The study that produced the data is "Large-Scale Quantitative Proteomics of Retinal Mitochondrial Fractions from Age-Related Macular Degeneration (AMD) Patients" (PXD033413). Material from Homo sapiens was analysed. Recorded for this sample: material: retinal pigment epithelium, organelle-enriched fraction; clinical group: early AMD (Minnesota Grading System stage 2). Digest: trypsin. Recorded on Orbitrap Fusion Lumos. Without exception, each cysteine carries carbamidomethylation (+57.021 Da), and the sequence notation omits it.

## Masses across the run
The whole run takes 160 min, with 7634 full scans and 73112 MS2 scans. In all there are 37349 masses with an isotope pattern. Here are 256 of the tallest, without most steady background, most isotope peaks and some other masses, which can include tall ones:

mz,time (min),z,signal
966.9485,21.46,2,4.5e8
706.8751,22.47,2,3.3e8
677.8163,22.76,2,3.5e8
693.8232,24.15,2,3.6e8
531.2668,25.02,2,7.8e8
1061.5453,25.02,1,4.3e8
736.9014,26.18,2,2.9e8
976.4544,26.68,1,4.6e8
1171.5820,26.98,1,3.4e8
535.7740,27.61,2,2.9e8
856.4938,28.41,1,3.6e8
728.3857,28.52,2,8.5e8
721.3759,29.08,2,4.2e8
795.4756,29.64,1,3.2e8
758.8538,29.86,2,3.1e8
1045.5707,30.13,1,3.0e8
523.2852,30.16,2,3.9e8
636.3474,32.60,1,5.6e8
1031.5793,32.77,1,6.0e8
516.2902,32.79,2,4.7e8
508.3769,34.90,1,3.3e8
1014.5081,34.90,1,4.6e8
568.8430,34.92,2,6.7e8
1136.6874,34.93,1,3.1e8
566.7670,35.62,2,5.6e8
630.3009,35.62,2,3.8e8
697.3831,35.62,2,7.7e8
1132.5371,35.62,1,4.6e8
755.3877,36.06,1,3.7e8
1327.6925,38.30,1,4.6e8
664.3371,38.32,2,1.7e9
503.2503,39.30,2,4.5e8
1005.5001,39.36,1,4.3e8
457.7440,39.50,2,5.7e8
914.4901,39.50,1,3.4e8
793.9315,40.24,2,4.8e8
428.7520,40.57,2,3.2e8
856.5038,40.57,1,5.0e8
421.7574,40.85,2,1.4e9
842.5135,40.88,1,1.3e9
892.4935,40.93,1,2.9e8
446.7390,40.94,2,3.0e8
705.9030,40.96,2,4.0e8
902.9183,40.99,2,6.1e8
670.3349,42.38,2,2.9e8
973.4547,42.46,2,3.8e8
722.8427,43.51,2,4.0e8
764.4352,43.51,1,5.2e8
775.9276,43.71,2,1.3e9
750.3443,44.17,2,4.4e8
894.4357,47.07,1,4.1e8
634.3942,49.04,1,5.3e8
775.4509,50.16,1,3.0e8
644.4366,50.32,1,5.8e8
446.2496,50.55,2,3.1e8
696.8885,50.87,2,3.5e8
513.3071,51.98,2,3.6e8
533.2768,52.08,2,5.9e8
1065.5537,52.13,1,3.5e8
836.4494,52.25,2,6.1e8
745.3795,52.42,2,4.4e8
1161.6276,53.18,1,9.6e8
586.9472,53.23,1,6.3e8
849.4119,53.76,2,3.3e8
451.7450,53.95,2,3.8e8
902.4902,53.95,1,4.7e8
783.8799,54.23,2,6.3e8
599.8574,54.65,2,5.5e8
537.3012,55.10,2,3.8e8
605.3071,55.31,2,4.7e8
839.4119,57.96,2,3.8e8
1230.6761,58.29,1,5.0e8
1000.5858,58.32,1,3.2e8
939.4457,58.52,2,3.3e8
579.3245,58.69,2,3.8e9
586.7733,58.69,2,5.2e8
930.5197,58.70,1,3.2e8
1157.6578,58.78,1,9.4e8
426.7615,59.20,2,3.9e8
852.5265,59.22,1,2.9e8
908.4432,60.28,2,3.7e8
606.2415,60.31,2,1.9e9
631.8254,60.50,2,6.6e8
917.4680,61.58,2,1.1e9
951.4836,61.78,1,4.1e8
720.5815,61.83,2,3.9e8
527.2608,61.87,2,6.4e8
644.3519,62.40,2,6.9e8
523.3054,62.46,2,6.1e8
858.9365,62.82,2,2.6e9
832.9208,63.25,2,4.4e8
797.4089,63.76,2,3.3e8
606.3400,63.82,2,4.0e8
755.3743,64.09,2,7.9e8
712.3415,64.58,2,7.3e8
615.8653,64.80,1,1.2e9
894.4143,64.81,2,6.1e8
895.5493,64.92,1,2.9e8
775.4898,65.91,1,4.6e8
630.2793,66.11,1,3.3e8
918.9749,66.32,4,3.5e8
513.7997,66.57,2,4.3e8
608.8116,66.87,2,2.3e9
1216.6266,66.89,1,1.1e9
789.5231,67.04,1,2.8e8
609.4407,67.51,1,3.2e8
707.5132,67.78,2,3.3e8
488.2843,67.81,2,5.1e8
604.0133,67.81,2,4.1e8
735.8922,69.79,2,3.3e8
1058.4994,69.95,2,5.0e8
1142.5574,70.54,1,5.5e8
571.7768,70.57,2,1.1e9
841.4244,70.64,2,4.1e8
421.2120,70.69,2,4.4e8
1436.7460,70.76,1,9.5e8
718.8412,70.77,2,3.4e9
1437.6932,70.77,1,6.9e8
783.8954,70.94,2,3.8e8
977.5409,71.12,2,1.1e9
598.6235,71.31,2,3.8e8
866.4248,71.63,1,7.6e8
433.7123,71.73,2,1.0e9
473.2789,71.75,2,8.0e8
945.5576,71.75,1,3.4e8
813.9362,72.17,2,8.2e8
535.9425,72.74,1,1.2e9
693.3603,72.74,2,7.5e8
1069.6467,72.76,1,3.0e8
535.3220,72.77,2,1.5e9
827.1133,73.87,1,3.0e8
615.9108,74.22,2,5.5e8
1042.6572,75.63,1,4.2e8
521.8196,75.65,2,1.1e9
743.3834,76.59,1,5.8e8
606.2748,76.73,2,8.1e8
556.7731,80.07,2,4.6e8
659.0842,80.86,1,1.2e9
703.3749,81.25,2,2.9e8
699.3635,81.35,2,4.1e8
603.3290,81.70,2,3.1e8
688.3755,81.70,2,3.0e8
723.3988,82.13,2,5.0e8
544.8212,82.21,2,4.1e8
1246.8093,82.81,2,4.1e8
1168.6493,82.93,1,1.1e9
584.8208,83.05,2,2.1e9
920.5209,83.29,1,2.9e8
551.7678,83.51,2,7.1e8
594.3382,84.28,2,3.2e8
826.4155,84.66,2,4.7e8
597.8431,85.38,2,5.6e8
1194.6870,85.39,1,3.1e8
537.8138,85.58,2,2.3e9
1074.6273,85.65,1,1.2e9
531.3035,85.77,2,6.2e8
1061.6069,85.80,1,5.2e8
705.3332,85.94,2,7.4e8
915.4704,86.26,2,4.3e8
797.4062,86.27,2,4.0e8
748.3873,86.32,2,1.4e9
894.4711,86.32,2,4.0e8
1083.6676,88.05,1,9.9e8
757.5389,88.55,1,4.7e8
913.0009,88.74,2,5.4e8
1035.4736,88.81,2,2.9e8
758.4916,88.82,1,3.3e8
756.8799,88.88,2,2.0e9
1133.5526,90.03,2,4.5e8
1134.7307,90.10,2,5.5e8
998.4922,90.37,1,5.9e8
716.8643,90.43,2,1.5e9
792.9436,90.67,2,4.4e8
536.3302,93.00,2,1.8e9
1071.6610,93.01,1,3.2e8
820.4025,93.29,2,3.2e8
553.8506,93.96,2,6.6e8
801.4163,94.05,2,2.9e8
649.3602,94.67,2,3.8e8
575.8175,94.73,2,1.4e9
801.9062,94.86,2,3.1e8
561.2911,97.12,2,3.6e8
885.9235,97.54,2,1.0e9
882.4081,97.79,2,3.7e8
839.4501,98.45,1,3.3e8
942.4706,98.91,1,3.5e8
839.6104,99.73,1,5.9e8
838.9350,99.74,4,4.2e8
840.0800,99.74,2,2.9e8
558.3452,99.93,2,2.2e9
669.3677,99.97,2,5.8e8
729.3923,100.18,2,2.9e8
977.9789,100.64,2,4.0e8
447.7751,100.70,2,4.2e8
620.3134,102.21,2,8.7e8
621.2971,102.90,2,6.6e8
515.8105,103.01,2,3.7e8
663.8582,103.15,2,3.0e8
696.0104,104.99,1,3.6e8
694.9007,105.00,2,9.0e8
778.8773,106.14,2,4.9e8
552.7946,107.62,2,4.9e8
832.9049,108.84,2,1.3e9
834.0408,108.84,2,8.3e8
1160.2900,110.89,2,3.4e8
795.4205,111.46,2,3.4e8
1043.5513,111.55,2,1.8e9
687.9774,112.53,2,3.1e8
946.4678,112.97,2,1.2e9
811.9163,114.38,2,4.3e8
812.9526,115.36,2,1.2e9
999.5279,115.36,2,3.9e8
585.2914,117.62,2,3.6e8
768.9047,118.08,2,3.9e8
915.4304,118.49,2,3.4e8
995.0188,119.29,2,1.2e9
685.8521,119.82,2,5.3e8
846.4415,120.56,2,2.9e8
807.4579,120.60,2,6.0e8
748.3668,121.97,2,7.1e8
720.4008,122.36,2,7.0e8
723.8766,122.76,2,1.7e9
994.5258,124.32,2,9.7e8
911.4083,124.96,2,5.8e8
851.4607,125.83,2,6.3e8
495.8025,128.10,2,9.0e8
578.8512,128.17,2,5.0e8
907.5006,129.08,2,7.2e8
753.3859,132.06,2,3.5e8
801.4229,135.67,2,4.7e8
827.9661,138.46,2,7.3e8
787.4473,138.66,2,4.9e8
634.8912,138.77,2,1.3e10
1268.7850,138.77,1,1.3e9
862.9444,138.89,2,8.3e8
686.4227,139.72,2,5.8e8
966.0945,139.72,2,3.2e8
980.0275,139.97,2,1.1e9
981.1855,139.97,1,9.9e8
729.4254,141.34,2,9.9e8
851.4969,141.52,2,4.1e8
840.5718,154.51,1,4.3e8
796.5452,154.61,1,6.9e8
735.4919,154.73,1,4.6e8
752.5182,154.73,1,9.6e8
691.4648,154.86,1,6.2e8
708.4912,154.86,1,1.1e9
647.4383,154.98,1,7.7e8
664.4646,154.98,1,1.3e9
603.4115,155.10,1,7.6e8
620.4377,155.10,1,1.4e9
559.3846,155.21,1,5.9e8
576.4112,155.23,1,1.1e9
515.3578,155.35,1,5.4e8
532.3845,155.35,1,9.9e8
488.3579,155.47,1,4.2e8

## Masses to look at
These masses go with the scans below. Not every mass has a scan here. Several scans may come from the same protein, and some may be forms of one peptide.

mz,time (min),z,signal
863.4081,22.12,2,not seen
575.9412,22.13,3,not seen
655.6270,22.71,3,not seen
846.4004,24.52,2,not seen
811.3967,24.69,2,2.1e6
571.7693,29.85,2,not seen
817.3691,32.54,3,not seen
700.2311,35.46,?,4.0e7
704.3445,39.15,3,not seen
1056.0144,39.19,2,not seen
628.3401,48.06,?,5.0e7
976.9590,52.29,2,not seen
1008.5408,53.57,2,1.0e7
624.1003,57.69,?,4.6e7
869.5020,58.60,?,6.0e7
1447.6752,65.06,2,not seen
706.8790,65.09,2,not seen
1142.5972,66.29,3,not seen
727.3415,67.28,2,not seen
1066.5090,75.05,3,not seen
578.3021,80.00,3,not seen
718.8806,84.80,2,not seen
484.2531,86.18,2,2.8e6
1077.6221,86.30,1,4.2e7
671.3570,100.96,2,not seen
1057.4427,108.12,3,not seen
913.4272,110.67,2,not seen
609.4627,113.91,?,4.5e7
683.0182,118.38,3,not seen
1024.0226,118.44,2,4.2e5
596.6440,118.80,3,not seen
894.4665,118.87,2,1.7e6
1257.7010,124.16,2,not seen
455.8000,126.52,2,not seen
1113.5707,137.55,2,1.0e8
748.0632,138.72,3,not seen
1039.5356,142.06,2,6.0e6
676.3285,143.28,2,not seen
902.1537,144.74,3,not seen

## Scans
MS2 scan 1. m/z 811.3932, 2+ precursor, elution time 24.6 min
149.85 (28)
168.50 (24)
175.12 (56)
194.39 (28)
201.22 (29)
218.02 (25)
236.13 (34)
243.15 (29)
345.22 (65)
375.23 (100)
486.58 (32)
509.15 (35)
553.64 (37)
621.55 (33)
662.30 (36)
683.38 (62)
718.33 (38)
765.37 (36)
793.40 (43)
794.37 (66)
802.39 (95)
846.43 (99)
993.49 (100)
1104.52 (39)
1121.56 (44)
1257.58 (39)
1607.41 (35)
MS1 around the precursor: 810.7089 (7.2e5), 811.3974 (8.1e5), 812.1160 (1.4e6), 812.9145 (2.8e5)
Potential peptides:
1) EENKQFKEEDGLR (confident, 99%)
Assignments: 175.12 is y1; 345.22 is y3; 718.33 is y6; 846.43 is y7; 993.49 is y8; 1121.56 is y9; 1104.52 is y9-NH3; 802.39 is prec-H2O 2+; 243.15 is internal-NK

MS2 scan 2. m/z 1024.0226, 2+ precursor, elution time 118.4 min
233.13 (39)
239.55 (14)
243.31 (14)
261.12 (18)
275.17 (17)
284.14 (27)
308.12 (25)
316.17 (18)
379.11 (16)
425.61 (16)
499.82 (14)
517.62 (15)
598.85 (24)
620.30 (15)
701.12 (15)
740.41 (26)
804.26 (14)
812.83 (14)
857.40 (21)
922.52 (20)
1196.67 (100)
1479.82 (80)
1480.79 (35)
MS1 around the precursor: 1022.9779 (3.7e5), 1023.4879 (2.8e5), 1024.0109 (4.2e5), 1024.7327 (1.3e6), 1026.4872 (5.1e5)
Potential peptides:
1) YGSPYPWPLNHILAYQK (fairly confident, 90%)
Assignments: 275.17 is y2; 1196.67 is y10; 598.85 is y10 2+; 1479.82 is y12; 740.41 is y12 2+; 308.12 is b3; 233.13 is internal-PY-CO; 261.12 is internal-PY; 284.14 is internal-PW

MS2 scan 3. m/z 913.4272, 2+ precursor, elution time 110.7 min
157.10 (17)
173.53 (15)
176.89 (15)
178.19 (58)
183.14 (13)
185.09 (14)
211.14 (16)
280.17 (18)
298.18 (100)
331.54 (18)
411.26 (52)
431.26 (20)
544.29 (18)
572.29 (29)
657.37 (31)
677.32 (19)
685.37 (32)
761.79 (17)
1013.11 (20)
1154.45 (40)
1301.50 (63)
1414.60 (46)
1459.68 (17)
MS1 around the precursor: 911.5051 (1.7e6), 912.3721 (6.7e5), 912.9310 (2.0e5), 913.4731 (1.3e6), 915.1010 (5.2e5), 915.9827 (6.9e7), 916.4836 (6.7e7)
Potential peptides:
1) EQRSALGREHPGGCDR via the M+1 peak (tentative, 45%)
Assignments: 572.29 is b5; 685.37 is b6; 657.37 is a6

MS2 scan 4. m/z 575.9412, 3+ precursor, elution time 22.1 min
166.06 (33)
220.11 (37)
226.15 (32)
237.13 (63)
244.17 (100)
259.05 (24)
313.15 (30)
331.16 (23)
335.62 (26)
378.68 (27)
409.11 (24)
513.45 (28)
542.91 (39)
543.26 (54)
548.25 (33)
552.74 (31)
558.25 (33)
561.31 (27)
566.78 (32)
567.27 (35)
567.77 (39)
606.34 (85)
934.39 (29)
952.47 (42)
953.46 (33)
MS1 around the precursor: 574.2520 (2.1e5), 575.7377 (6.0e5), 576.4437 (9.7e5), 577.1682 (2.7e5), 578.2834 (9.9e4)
Potential peptides:
1) VHDSHPTNMTPQHPK (fairly confident, 90%)
Assignments: 244.17 is y2; 606.34 is y5; 952.47 is y8; 237.13 is b2; 226.15 is y2-H2O; 566.78 is y10-H2O 2+; 567.27 is y10-NH3 2+; 558.25 is b5-H2O; 378.68 is b7-H2O 2+; 313.15 is internal-PTN; 567.77 is y10-NH3 2+ isotope

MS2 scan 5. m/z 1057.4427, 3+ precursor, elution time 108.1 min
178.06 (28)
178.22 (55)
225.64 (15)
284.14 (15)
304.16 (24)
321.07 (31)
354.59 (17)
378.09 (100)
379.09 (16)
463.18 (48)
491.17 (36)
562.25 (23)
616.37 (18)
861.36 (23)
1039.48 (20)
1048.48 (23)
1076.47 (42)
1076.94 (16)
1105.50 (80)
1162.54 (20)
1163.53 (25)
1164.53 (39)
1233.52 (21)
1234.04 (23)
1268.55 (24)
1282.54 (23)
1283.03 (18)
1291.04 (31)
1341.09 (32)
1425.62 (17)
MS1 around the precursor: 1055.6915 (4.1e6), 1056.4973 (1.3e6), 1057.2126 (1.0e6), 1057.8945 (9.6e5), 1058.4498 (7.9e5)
Potential peptides:
1) CCGLVN[Deamidated]GAADWGNNFQHYPELCACLDK (fairly confident, 85%)
Assignments: 1105.50 is y9; 1268.55 is y10; 1076.47 is y17 2+; 1233.52 is y21 2+; 1291.04 is y22 2+; 1425.62 is y25 2+; 321.07 is b2; 378.09 is b3; 491.17 is b4; 1283.03 is b22 2+; 1282.54 is y22-NH3 2+; 463.18 is a4

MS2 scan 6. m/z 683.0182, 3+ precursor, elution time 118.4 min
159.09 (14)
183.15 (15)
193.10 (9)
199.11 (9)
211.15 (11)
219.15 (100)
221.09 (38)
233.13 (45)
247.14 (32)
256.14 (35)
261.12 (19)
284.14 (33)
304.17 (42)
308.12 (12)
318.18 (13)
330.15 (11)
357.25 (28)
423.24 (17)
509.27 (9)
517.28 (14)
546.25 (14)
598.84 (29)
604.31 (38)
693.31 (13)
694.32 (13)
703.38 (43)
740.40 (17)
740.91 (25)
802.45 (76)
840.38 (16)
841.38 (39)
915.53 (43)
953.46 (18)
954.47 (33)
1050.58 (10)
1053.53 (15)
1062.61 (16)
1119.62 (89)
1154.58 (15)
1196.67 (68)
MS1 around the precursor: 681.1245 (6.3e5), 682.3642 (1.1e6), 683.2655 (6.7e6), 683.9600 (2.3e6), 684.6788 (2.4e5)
Same neutral mass as scan 2, at another charge and at about the same time. The peaks in common include that scan's b3, y10, y10 2+ and y12 2+.
Potential peptides:
1) YGSPYPWPLNHILAYQK (fairly confident, 90%)
Assignments: 509.27 is y4; 1196.67 is y10; 598.84 is y10 2+; 740.40 is y12 2+; 221.09 is b2; 308.12 is b3; 193.10 is a2; 159.09 is W immonium; 740.91 is y12 2+ isotope
Probable second peptide in the scan: FVGFIVVSCPLK (2+), giving 247.14 is b2; 304.17 is b3; 357.25 is y3; 517.28 is y4; 604.31 is y5; 703.38 is y6; 802.45 is y7; 915.53 is y8; 1119.62 is y10

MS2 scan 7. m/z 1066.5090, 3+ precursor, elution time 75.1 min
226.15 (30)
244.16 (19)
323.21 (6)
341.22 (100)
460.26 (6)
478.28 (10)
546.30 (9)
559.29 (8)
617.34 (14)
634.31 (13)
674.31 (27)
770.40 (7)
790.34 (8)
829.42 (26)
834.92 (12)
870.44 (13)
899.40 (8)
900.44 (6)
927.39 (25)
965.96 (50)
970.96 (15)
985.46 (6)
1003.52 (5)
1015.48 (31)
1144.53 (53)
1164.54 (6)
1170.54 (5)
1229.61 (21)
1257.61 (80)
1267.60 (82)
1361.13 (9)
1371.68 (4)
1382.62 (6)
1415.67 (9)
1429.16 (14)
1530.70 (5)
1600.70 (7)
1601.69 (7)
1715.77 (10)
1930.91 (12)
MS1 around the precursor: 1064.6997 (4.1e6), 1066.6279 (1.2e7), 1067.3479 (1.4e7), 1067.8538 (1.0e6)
Potential peptides:
1) FRLEAPDADELPKGEFDPGQDTYQHPPK (confident, 99%)
Assignments: 244.16 is y2; 341.22 is y3; 478.28 is y4; 870.44 is y7; 1170.54 is y10; 1267.60 is y11; 634.31 is y11 2+; 1382.62 is y12; 1715.77 is y15; 970.96 is y17 2+; 546.30 is b4; 617.34 is b5; 829.42 is b7; 1015.48 is b9; 1144.53 is b10; 1257.61 is b11; 770.40 is b14 2+; 834.92 is b15 2+; 1930.91 is b17; 965.96 is b17 2+; 1164.54 is b21 2+; 1429.16 is b25 2+; 226.15 is y2-H2O; 323.21 is y3-H2O; 460.26 is y4-H2O; 1229.61 is a11; 559.29 is internal-PKGEF; 674.31 is internal-PKGEFD

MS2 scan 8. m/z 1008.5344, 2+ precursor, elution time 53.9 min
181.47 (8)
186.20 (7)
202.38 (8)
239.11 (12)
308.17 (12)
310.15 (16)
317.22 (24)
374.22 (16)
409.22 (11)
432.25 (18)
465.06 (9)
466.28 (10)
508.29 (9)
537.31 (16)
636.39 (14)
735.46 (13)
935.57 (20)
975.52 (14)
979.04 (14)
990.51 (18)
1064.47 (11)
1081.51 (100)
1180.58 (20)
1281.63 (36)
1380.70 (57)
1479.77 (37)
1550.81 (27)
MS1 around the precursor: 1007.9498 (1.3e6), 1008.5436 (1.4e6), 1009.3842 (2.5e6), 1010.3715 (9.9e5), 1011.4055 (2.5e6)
Potential peptides:
1) KVTHAVVTVPAYFNDAQR (fairly confident, 90%)
Assignments: 374.22 is y3; 1081.51 is y9; 1180.58 is y10; 1281.63 is y11; 1380.70 is y12; 1479.77 is y13; 1550.81 is y14; 466.28 is b4; 537.31 is b5; 636.39 is b6; 735.46 is b7; 935.57 is b9; 239.11 is internal-TH; 308.17 is internal-HAV; 310.15 is internal-THA; 409.22 is internal-VTHA

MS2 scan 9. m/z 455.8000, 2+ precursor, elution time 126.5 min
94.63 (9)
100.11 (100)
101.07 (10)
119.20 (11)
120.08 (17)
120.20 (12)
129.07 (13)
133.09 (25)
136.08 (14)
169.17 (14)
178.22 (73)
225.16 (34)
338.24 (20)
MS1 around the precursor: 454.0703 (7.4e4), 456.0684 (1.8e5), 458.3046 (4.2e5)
Potential peptides:
1) QRPKLLR (doubtful, 35%)
Assignments: 101.07 is a1

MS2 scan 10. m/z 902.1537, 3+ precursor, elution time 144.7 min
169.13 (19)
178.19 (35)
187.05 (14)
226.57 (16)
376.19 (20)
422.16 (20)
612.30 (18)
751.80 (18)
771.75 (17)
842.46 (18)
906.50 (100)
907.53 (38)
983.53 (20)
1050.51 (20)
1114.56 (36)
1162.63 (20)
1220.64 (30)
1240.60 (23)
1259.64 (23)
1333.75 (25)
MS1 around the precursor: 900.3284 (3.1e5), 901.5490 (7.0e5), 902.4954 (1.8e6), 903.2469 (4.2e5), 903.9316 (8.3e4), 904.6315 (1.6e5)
Potential peptides:
1) TNGYLIHALMGSIISNLPSWIYLK (tentative, 60%)
Assignments: 906.50 is y7; 1333.75 is y11; 983.53 is b9; 1114.56 is b10; 1240.60 is b12-H2O

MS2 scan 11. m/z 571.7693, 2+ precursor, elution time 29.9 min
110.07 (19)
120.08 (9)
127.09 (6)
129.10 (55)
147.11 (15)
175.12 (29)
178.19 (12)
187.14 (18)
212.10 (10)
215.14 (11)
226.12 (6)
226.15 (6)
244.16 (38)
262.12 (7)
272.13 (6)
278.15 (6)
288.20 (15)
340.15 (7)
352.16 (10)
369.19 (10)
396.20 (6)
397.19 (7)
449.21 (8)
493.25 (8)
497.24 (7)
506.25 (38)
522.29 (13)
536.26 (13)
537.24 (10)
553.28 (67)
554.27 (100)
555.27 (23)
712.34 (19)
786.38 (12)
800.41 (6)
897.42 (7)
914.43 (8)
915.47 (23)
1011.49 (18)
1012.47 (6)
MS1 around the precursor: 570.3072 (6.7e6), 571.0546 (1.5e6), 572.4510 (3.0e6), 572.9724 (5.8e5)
Potential peptides:
1) MPQEELHMK (confident, 99%)
Assignments: 147.11 is y1; 278.15 is y2; 786.38 is y6; 914.43 is y7; 1011.49 is y8; 506.25 is y8 2+; 129.10 is y1-H2O; 897.42 is y7-NH3; 449.21 is y7-NH3 2+; 497.24 is y8-H2O 2+; 110.07 is H immonium

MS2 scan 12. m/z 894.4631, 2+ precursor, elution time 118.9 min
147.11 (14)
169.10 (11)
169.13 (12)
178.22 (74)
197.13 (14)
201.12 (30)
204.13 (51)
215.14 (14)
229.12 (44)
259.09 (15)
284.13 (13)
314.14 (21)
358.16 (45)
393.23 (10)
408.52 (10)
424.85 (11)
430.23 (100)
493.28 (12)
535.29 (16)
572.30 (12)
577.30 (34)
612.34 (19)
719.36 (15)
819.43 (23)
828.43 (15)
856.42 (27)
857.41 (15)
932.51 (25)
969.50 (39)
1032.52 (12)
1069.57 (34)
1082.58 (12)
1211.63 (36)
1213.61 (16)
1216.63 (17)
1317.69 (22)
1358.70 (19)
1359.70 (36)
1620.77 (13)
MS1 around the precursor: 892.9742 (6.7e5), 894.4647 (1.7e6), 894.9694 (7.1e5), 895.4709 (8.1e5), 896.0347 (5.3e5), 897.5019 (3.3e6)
Potential peptides:
1) VEELTFHLLEFPEGK (confident, 99%)
Assignments: 147.11 is y1; 204.13 is y2; 430.23 is y4; 577.30 is y5; 819.43 is y7; 932.51 is y8; 1069.57 is y9; 535.29 is y9 2+; 1216.63 is y10; 1317.69 is y11; 229.12 is b2; 358.16 is b3; 572.30 is b5; 719.36 is b6; 856.42 is b7; 969.50 is b8; 1082.58 is b9; 1211.63 is b10; 1358.70 is b11; 201.12 is a2; 828.43 is a7; 197.13 is internal-LT-H2O; 215.14 is internal-LT; 259.09 is internal-EE; 284.13 is internal-PEG

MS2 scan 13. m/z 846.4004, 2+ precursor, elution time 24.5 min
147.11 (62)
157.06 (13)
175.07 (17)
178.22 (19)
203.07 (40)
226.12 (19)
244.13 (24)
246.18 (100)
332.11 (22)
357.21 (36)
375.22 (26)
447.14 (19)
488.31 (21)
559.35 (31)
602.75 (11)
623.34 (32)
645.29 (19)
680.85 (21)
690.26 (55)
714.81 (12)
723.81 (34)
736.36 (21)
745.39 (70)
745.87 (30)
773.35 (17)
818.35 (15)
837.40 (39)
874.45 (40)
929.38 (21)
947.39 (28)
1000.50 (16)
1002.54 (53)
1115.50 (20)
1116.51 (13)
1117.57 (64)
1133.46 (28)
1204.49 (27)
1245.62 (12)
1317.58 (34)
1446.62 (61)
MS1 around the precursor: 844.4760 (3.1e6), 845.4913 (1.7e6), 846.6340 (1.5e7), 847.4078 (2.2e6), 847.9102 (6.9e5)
Potential peptides:
1) SDEDKDKEGEALEVK (confident, 99%)
Assignments: 147.11 is y1; 246.18 is y2; 375.22 is y3; 488.31 is y4; 559.35 is y5; 874.45 is y8; 1002.54 is y9; 1117.57 is y10; 623.34 is y11 2+; 680.85 is y12 2+; 203.07 is b2; 332.11 is b3; 447.14 is b4; 690.26 is b6; 818.35 is b7; 947.39 is b8; 1133.46 is b10; 1204.49 is b11; 602.75 is b11 2+; 1317.58 is b12; 1446.62 is b13; 723.81 is b13 2+; 773.35 is b14 2+; 357.21 is y3-H2O; 736.36 is y13-H2O 2+; 929.38 is b8-H2O; 714.81 is b13-H2O 2+; 175.07 is a2; 837.40 is prec-H2O 2+; 244.13 is internal-DK

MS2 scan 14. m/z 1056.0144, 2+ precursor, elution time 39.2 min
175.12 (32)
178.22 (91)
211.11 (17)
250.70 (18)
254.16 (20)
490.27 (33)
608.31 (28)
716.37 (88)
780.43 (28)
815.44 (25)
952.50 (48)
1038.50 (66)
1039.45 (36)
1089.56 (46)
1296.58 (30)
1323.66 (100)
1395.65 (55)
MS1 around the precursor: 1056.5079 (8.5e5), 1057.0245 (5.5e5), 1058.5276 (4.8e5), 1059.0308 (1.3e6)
Potential peptides:
1) AEGSMAQLPHHHVPEPAFR (fairly confident, 90%)
Assignments: 175.12 is y1; 490.27 is y4; 716.37 is y6; 815.44 is y7; 952.50 is y8; 1089.56 is y9; 1323.66 is y11; 1296.58 is b12; 1395.65 is b13

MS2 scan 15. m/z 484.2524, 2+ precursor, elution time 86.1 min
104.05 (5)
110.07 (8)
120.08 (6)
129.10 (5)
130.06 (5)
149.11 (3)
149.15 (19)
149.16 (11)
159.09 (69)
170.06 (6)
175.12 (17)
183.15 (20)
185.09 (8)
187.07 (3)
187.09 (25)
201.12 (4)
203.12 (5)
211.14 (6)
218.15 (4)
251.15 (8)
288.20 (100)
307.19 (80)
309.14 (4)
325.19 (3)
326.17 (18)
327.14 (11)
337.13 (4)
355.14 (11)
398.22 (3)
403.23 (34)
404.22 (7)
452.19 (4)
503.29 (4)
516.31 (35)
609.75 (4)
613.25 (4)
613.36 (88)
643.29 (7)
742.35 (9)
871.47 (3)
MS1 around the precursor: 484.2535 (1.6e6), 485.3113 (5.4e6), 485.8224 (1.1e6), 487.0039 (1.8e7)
Potential peptides:
1) [Glu->pyro-Glu]-EGWPLDIR (leaning, 65%)
Assignments: 175.12 is y1; 288.20 is y2; 403.23 is y3; 516.31 is y4; 613.36 is y5; 307.19 is y5 2+; 355.14 is b3; 452.19 is b4; 337.13 is b3-H2O; 327.14 is a3; 183.15 is internal-PL-CO; 211.14 is internal-PL; 326.17 is internal-PLD; 159.09 is W immonium

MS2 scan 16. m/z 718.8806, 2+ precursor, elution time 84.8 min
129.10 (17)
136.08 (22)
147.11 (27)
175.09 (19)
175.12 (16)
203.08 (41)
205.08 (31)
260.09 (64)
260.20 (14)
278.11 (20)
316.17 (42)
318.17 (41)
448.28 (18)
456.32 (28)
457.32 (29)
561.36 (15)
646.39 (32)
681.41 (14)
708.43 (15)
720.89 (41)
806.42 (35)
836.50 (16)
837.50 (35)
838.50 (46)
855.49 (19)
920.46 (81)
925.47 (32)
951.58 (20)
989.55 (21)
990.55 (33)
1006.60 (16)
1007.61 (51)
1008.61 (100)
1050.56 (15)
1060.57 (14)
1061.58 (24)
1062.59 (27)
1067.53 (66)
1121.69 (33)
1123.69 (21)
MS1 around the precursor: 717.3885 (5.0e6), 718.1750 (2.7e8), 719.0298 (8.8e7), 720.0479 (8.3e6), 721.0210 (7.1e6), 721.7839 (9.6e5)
Potential peptides: no peptide assigned

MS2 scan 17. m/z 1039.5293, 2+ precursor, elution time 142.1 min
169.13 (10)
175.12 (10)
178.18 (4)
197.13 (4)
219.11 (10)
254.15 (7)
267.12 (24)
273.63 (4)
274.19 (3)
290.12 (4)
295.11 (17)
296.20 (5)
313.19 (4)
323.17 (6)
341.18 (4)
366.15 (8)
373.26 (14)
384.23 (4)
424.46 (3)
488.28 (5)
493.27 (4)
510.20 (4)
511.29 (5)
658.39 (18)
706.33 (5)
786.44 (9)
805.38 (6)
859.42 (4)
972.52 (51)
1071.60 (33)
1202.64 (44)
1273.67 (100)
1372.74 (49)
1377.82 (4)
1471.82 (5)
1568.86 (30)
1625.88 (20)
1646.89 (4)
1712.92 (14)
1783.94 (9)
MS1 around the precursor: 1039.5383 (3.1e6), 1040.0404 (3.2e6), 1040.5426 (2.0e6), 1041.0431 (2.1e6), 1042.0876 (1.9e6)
Potential peptides:
1) YMASGPVVAMVWQGLDVVR (confident, 99%)
Assignments: 175.12 is y1; 274.19 is y2; 373.26 is y3; 488.28 is y4; 658.39 is y6; 786.44 is y7; 972.52 is y8; 1071.60 is y9; 1202.64 is y10; 1273.67 is y11; 1372.74 is y12; 1471.82 is y13; 1568.86 is y14; 1625.88 is y15; 1712.92 is y16; 1783.94 is y17; 295.11 is b2; 366.15 is b3; 510.20 is b5; 706.33 is b7; 805.38 is b8; 267.12 is a2; 169.13 is internal-PV-CO; 197.13 is internal-PV; 254.15 is internal-GPV; 290.12 is internal-MAS; 296.20 is internal-PVV; 341.18 is internal-SGPV

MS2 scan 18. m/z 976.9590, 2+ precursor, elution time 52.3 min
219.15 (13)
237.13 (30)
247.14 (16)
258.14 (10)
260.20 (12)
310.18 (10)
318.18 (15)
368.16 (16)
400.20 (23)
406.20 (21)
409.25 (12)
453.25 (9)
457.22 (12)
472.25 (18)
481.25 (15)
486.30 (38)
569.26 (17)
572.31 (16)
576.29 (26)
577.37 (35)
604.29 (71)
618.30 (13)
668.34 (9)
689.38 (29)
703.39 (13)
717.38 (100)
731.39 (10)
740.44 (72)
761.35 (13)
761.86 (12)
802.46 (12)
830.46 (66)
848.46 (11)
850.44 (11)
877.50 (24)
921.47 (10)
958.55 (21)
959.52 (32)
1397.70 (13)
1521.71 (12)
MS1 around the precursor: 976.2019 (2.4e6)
Potential peptides:
1) VFANPEDCVAFGKGENAK (fairly confident, 90%)
Assignments: 703.39 is y7; 850.44 is y8; 921.47 is y9; 1521.71 is y14; 761.35 is y14 2+; 247.14 is b2; 318.18 is b3; 219.15 is a2

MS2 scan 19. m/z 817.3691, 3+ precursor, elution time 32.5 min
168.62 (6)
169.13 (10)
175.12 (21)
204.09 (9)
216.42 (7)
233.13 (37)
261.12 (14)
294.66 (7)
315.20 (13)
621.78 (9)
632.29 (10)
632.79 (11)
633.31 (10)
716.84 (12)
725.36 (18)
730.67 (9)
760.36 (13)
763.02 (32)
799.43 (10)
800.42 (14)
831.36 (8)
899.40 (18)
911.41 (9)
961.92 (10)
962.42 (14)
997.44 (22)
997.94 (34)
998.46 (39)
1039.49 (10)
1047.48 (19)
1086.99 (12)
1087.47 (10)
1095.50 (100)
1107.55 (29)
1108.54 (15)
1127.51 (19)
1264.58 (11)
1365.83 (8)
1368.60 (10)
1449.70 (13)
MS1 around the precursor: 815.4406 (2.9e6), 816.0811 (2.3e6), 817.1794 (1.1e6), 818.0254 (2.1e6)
Potential peptides:
1) YPPVATCHRPGSTSFCPGESSR (fairly confident, 90%)
Assignments: 175.12 is y1; 632.29 is y6; 1368.60 is y13; 831.36 is y15 2+; 911.41 is y16 2+; 961.92 is y17 2+; 997.44 is y18 2+; 1095.50 is y20 2+; 730.67 is y20 3+; 763.02 is y21 3+; 261.12 is b2; 1086.99 is y20-NH3 2+; 233.13 is a2; 962.42 is y17 2+ isotope; 997.94 is y18 2+ isotope

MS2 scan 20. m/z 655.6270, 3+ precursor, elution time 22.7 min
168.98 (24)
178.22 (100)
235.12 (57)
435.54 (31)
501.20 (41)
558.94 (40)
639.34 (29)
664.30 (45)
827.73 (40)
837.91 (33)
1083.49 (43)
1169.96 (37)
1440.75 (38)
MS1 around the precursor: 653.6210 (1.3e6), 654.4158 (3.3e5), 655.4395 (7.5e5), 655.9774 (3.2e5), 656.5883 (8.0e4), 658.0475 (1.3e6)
Potential peptides:
1) ECPHLKPTPSQCCGHR via the M+1 peak (tentative, 60%)
Assignments: 501.20 is y8 2+; 664.30 is y11 2+; 837.91 is y14 2+; 558.94 is y14 3+

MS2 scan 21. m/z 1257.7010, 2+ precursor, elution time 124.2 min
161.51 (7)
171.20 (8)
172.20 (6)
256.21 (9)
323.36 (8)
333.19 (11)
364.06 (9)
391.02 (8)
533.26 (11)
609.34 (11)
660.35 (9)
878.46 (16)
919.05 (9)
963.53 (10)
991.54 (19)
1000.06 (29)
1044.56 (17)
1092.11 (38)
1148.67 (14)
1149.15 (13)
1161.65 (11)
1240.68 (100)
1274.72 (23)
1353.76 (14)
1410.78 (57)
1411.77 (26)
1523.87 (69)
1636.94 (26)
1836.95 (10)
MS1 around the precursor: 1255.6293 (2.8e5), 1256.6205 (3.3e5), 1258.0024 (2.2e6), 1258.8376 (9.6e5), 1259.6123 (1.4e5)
Potential peptides:
1) FALPSPQHILGLPVGQHIYLSAR (confident, 99%)
Assignments: 333.19 is y3; 609.34 is y5; 1044.56 is y9; 1240.68 is y11; 1353.76 is y12; 1410.78 is y13; 1523.87 is y14; 1636.94 is y15; 1000.06 is y18 2+; 1092.11 is y20 2+; 1148.67 is y21 2+; 878.46 is b8; 991.54 is b9; 1161.65 is b11; 1274.72 is b12; 660.35 is internal-PSPQHI

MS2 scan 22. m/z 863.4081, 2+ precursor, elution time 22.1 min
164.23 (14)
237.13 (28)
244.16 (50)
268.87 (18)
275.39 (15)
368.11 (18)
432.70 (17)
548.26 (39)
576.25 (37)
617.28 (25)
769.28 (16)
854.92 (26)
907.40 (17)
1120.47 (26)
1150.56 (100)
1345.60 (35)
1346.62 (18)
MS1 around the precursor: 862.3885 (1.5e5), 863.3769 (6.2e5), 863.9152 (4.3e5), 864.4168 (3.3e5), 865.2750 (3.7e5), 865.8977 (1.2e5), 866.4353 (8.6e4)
Potential peptides:
1) VHDSHPTNMTPQHPK (fairly confident, 90%)
Assignments: 244.16 is y2; 1150.56 is y10; 237.13 is b2; 576.25 is b5; 1120.47 is b10; 1345.60 is b12

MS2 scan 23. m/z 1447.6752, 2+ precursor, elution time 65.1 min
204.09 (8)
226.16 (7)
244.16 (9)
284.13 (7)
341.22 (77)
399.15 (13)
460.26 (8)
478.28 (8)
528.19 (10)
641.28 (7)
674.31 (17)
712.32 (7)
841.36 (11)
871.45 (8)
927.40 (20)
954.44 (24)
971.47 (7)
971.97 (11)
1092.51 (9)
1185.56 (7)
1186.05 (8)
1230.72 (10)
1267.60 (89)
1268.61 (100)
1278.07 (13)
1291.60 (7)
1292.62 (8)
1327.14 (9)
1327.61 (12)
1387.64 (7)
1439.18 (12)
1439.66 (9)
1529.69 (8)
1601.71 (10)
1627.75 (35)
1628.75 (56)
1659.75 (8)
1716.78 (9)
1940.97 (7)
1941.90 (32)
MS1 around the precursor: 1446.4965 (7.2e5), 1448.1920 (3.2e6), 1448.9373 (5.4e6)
Compared with scan 7, this peptide measures about 303.17 Da lighter. Shared peaks include scan 7's y2, y3, y4 and y11. Moved by the same mass: scan 7's b10 to 841.36 (b8 here), b11 to 954.44 (b9 here), b17 to 1627.75 (b15 here).
Potential peptides:
1) LEAPDADELPKGEFDPGQDTYQHPPK (fairly confident, 90%)
Assignments: 244.16 is y2; 341.22 is y3; 478.28 is y4; 1267.60 is y11; 1529.69 is y13; 841.36 is b8; 954.44 is b9; 1627.75 is b15; 226.16 is y2-H2O; 460.26 is y4-H2O; 284.13 is internal-APD; 399.15 is internal-PDAD; 528.19 is internal-PDADE; 641.28 is internal-PDADEL; 674.31 is internal-PKGEFD; 1268.61 is y11 isotope; 1628.75 is b15 isotope

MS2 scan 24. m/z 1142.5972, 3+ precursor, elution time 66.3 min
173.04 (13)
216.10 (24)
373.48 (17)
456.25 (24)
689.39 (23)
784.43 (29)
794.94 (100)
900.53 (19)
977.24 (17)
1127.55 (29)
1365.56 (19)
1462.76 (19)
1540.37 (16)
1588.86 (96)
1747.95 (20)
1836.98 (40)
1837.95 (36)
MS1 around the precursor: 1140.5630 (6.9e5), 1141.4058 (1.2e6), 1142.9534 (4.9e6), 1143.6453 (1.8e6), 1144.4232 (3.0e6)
Potential peptides: unknown

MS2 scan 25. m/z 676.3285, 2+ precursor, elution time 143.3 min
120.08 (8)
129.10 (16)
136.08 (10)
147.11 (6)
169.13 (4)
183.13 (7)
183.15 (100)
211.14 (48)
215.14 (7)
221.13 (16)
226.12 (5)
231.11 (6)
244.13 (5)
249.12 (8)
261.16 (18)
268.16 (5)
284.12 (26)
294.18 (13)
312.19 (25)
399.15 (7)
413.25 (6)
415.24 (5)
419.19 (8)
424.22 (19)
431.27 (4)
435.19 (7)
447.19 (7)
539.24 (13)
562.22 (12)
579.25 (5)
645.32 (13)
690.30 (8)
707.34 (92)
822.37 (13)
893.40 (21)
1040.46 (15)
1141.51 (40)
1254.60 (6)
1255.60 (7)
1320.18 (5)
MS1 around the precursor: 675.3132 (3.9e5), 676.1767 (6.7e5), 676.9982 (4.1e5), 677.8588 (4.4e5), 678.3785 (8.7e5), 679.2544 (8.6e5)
Potential peptides:
1) PLTFADPADYNK (confident, 99%)
Assignments: 147.11 is y1; 261.16 is y2; 424.22 is y3; 539.24 is y4; 707.34 is y6; 822.37 is y7; 893.40 is y8; 1040.46 is y9; 1141.51 is y10; 1254.60 is y11; 211.14 is b2; 312.19 is b3; 645.32 is b6; 129.10 is y1-H2O; 244.13 is y2-NH3; 690.30 is y6-NH3; 294.18 is b3-H2O; 183.15 is a2; 215.14 is internal-LT; 221.13 is internal-TF-CO; 231.11 is internal-TF-H2O; 249.12 is internal-TF; 284.12 is internal-ADP; 399.15 is internal-DPAD; 435.19 is internal-TFAD; 447.19 is internal-PADY; 120.08 is F immonium; 136.08 is Y immonium; 1255.60 is y11 isotope

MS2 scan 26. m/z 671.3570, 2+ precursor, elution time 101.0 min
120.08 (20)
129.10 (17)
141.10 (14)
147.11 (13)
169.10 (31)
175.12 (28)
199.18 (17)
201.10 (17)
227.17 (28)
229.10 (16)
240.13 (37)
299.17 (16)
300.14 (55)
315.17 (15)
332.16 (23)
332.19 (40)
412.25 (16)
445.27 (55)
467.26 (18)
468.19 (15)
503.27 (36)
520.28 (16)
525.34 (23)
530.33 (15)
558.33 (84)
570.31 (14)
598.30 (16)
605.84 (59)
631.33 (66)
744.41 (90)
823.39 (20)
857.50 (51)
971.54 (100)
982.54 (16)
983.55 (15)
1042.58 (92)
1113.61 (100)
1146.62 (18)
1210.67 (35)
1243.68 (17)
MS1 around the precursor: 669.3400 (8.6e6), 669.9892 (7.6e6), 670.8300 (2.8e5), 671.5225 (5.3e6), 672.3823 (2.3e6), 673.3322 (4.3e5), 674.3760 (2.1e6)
Potential peptides:
1) MPAANLIQAAWR (confident, 99%)
Assignments: 175.12 is y1; 503.27 is y4; 631.33 is y5; 744.41 is y6; 857.50 is y7; 971.54 is y8; 1042.58 is y9; 1113.61 is y10; 1210.67 is y11; 605.84 is y11 2+; 229.10 is b2; 300.14 is b3; 598.30 is b6; 468.19 is b5-NH3; 201.10 is a2; 570.31 is a6; 141.10 is internal-PA-CO; 169.10 is internal-PA; 199.18 is internal-LI-CO; 227.17 is internal-LI; 240.13 is internal-PAA; 299.17 is internal-ANL; 412.25 is internal-ANLI; 467.26 is internal-PAANL

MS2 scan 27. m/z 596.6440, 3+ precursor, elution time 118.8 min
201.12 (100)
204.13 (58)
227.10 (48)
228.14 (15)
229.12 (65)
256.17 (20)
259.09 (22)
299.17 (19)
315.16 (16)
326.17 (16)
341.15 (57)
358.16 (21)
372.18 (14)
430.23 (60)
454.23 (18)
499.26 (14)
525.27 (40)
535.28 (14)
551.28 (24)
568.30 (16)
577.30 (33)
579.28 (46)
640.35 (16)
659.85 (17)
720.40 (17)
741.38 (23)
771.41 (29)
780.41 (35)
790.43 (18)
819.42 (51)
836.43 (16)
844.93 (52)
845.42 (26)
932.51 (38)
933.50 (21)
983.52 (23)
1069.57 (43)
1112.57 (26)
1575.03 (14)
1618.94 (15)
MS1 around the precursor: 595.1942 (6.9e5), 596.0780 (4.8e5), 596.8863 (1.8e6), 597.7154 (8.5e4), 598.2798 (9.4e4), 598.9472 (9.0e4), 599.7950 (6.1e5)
The same neutral mass as scan 12, at another charge and at about the same time. Recurring here: that scan's b3, y2, y4, y5, y7, y8, y9 and y9 2+.
Potential peptides:
1) VEELTFHLLEFPEGK (confident, 99%)
Assignments: 204.13 is y2; 430.23 is y4; 577.30 is y5; 819.42 is y7; 932.51 is y8; 1069.57 is y9; 535.28 is y9 2+; 780.41 is y13 2+; 844.93 is y14 2+; 229.12 is b2; 358.16 is b3; 315.16 is y3-H2O; 201.12 is a2; 227.10 is internal-PE; 259.09 is internal-EE; 372.18 is internal-EEL

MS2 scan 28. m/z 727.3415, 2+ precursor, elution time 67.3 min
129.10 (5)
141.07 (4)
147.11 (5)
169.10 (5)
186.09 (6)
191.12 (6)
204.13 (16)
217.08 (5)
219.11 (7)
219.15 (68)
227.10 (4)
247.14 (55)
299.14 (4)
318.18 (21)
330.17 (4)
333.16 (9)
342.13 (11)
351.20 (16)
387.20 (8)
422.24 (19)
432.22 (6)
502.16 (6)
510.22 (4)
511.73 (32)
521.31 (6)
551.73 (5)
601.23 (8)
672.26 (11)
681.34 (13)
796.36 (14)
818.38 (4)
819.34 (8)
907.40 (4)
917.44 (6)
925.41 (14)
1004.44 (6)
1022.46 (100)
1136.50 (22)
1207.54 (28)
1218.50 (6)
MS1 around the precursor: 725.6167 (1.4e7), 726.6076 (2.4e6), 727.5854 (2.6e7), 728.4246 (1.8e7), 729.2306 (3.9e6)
Against scan 18, this peptide measures about 499.23 Da lighter. Recurring here: scan 18's b2 and b3. Moved by the same mass, divided by the ion's charge: that scan's y8 to 351.20 (y3 here), y9 to 422.24 (y4 here), y14 to 1022.46 (y9 here), y14 2+ to 511.73 (y9 2+ here).
Potential peptides:
1) VFANPEDCVAFGK (confident, 99%)
Assignments: 147.11 is y1; 204.13 is y2; 351.20 is y3; 422.24 is y4; 521.31 is y5; 681.34 is y6; 796.36 is y7; 925.41 is y8; 1022.46 is y9; 511.73 is y9 2+; 1136.50 is y10; 1207.54 is y11; 247.14 is b2; 318.18 is b3; 432.22 is b4; 129.10 is y1-H2O; 907.40 is y8-H2O; 1004.44 is y9-H2O; 219.15 is a2; 186.09 is internal-AN; 191.12 is internal-FA-CO; 219.11 is internal-FA; 227.10 is internal-PE; 333.16 is internal-FAN; 342.13 is internal-PED; 502.16 is internal-PEDC; 601.23 is internal-PEDCV; 672.26 is internal-PEDCVA

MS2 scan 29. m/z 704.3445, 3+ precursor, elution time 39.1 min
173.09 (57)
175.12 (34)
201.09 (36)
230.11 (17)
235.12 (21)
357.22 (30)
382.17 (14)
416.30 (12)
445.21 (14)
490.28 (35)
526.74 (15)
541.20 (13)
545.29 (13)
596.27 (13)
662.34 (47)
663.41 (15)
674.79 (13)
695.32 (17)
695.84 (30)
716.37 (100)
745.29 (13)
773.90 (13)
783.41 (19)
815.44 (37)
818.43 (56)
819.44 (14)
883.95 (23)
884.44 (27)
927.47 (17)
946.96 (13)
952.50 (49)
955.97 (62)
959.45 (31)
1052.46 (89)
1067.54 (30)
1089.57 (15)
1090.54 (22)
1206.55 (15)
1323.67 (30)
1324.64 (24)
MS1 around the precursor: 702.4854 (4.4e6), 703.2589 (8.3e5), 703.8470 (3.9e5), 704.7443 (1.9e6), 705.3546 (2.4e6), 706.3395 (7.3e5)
Same neutral mass as scan 14, in a different charge state and at about the same time. Recurring here: that scan's y1, y4, y6, y7, y8, y9 and y11.
Potential peptides:
1) AEGSMAQLPHHHVPEPAFR (confident, 99%)
Assignments: 175.12 is y1; 490.28 is y4; 716.37 is y6; 815.44 is y7; 952.50 is y8; 1089.57 is y9; 545.29 is y9 2+; 1323.67 is y11; 662.34 is y11 2+; 818.43 is y14 2+; 883.95 is y15 2+; 927.47 is y16 2+; 955.97 is y17 2+; 201.09 is b2; 773.90 is y13-H2O 2+; 946.96 is y17-H2O 2+; 173.09 is a2; 230.11 is a3; 235.12 is internal-PH; 445.21 is internal-EPAF

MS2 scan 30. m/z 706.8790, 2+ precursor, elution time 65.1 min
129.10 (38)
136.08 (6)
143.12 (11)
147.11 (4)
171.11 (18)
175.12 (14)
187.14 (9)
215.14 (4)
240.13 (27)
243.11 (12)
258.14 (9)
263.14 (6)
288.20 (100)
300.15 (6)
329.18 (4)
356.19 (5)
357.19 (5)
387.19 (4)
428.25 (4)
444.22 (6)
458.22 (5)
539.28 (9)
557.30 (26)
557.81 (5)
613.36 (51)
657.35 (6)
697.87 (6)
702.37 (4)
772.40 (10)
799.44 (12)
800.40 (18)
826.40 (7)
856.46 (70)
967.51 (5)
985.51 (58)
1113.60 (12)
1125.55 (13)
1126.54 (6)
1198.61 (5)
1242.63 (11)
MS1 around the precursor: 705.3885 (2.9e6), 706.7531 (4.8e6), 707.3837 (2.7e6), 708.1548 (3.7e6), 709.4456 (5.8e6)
Potential peptides:
1) VAEKEGWPLDIR (confident, 99%)
Assignments: 175.12 is y1; 288.20 is y2; 613.36 is y5; 799.44 is y6; 856.46 is y7; 985.51 is y8; 1113.60 is y9; 1242.63 is y10; 657.35 is y11 2+; 171.11 is b2; 300.15 is b3; 428.25 is b4; 800.40 is b7; 1125.55 is b10; 967.51 is y8-H2O; 539.28 is b5-H2O; 143.12 is a2; 772.40 is a7; 697.87 is prec-H2O 2+; 240.13 is internal-EK-H2O; 258.14 is internal-EK; 329.18 is internal-AEK; 458.22 is internal-AEKE

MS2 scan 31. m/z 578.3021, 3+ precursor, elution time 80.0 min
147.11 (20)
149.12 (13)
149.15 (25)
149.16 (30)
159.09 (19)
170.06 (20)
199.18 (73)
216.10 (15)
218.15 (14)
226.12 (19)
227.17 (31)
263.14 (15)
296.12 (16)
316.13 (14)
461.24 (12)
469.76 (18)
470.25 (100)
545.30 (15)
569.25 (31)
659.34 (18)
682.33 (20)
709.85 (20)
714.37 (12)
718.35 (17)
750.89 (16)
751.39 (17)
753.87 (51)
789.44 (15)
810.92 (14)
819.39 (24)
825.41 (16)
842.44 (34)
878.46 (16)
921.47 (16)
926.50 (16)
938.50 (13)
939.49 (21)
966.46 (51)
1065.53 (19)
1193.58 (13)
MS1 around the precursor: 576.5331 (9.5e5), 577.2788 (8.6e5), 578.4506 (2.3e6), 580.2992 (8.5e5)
Potential peptides:
1) LLANQQVFHISCFR (confident, 99%)
Assignments: 569.25 is y4; 682.33 is y5; 819.39 is y6; 966.46 is y7; 1065.53 is y8; 1193.58 is y9; 718.35 is y11 2+; 753.87 is y12 2+; 227.17 is b2; 199.18 is a2

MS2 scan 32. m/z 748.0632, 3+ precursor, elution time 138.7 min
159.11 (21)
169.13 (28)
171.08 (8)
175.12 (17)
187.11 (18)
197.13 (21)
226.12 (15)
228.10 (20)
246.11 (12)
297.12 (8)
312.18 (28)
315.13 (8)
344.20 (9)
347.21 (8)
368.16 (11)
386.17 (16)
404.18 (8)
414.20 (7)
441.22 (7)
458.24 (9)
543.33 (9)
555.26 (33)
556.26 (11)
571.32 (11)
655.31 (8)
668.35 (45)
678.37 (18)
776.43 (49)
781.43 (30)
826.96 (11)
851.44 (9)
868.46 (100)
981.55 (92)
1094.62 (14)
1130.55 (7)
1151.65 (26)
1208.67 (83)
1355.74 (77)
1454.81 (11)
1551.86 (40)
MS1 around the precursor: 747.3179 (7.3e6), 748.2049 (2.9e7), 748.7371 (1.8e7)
Potential peptides: unidentified

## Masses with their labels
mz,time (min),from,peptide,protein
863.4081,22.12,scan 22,VHDSHPTNMTPQHPK,KIAA1328
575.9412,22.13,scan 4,VHDSHPTNMTPQHPK,KIAA1328
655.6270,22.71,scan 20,ECPHLKPTPSQCCGHR via the M+1 peak (uncertain),"KIAA1328, if the peptide is right"
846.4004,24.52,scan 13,SDEDKDKEGEALEVK,TOMM70
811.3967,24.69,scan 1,EENKQFKEEDGLR,VAPB
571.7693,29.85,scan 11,MPQEELHMK,KIAA1328
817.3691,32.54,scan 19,YPPVATCHRPGSTSFCPGESSR,KCNQ4
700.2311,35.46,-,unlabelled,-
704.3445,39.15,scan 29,AEGSMAQLPHHHVPEPAFR,ARHGEF37
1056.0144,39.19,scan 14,AEGSMAQLPHHHVPEPAFR,ARHGEF37
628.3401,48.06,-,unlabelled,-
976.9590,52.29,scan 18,VFANPEDCVAFGKGENAK,MGST1
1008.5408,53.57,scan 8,KVTHAVVTVPAYFNDAQR,HSPA5
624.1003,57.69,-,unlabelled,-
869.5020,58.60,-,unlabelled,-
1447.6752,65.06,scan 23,LEAPDADELPKGEFDPGQDTYQHPPK,ACO2
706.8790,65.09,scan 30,VAEKEGWPLDIR,ACO2
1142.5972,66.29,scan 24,unlabelled,-
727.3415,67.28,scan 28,VFANPEDCVAFGK,MGST1
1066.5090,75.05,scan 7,FRLEAPDADELPKGEFDPGQDTYQHPPK,ACO2
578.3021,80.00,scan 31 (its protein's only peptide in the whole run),LLANQQVFHISCFR,LIMA1 (rests on one peptide)
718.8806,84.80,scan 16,unlabelled,-
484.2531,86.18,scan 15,[Glu->pyro-Glu]-EGWPLDIR (uncertain),"ACO2, if the peptide is right"
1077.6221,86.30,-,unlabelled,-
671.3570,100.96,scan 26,MPAANLIQAAWR,KCNQ4
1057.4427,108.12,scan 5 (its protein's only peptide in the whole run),CCGLVN[Deamidated]GAADWGNNFQHYPELCACLDK,TSPAN8 (rests on one peptide)
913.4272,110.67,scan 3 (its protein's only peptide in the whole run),EQRSALGREHPGGCDR via the M+1 peak (only a guess),"PSD3, if the peptide is right (rests on one peptide)"
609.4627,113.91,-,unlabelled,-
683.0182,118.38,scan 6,YGSPYPWPLNHILAYQK,MTX2
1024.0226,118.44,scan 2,YGSPYPWPLNHILAYQK,MTX2
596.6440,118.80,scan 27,VEELTFHLLEFPEGK,PNPLA8
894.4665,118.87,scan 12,VEELTFHLLEFPEGK,PNPLA8
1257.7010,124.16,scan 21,FALPSPQHILGLPVGQHIYLSAR,CYB5R3
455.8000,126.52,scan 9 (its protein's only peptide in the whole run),QRPKLLR (only a guess),"R3HCC1, if the peptide is right (rests on one peptide)"
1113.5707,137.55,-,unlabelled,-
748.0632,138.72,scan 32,unlabelled,-
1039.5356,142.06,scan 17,YMASGPVVAMVWQGLDVVR,NME3
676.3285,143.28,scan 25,PLTFADPADYNK,ACO2
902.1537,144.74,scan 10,TNGYLIHALMGSIISNLPSWIYLK (uncertain),"HSD17B12, if the peptide is right"

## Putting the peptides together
- Scans 4, 11 and 22: 2 peptides of Protein hinderin (KIAA1328, Q86T90). These scans cover residues 285-293 and 315-329 of its 577 residues. Scan 20 may belong here too.
- Scans 7, 23, 25 and 30: 4 peptides of Aconitate hydratase, mitochondrial (ACO2, Q99798). These scans cover residues 367-378, 522-549 and 706-717 of its 780 residues. Scan 15 may belong here too.
- Scans 18 and 28: 2 peptides of Microsomal glutathione S-transferase 1 (MGST1, P10620). These scans cover residues 43-60 of its 155 residues.
- Scans 19 and 26: 2 peptides of Potassium voltage-gated channel subfamily KQT member 4 (KCNQ4, P56696). These scans cover residues 340-351 and 412-433 of its 695 residues.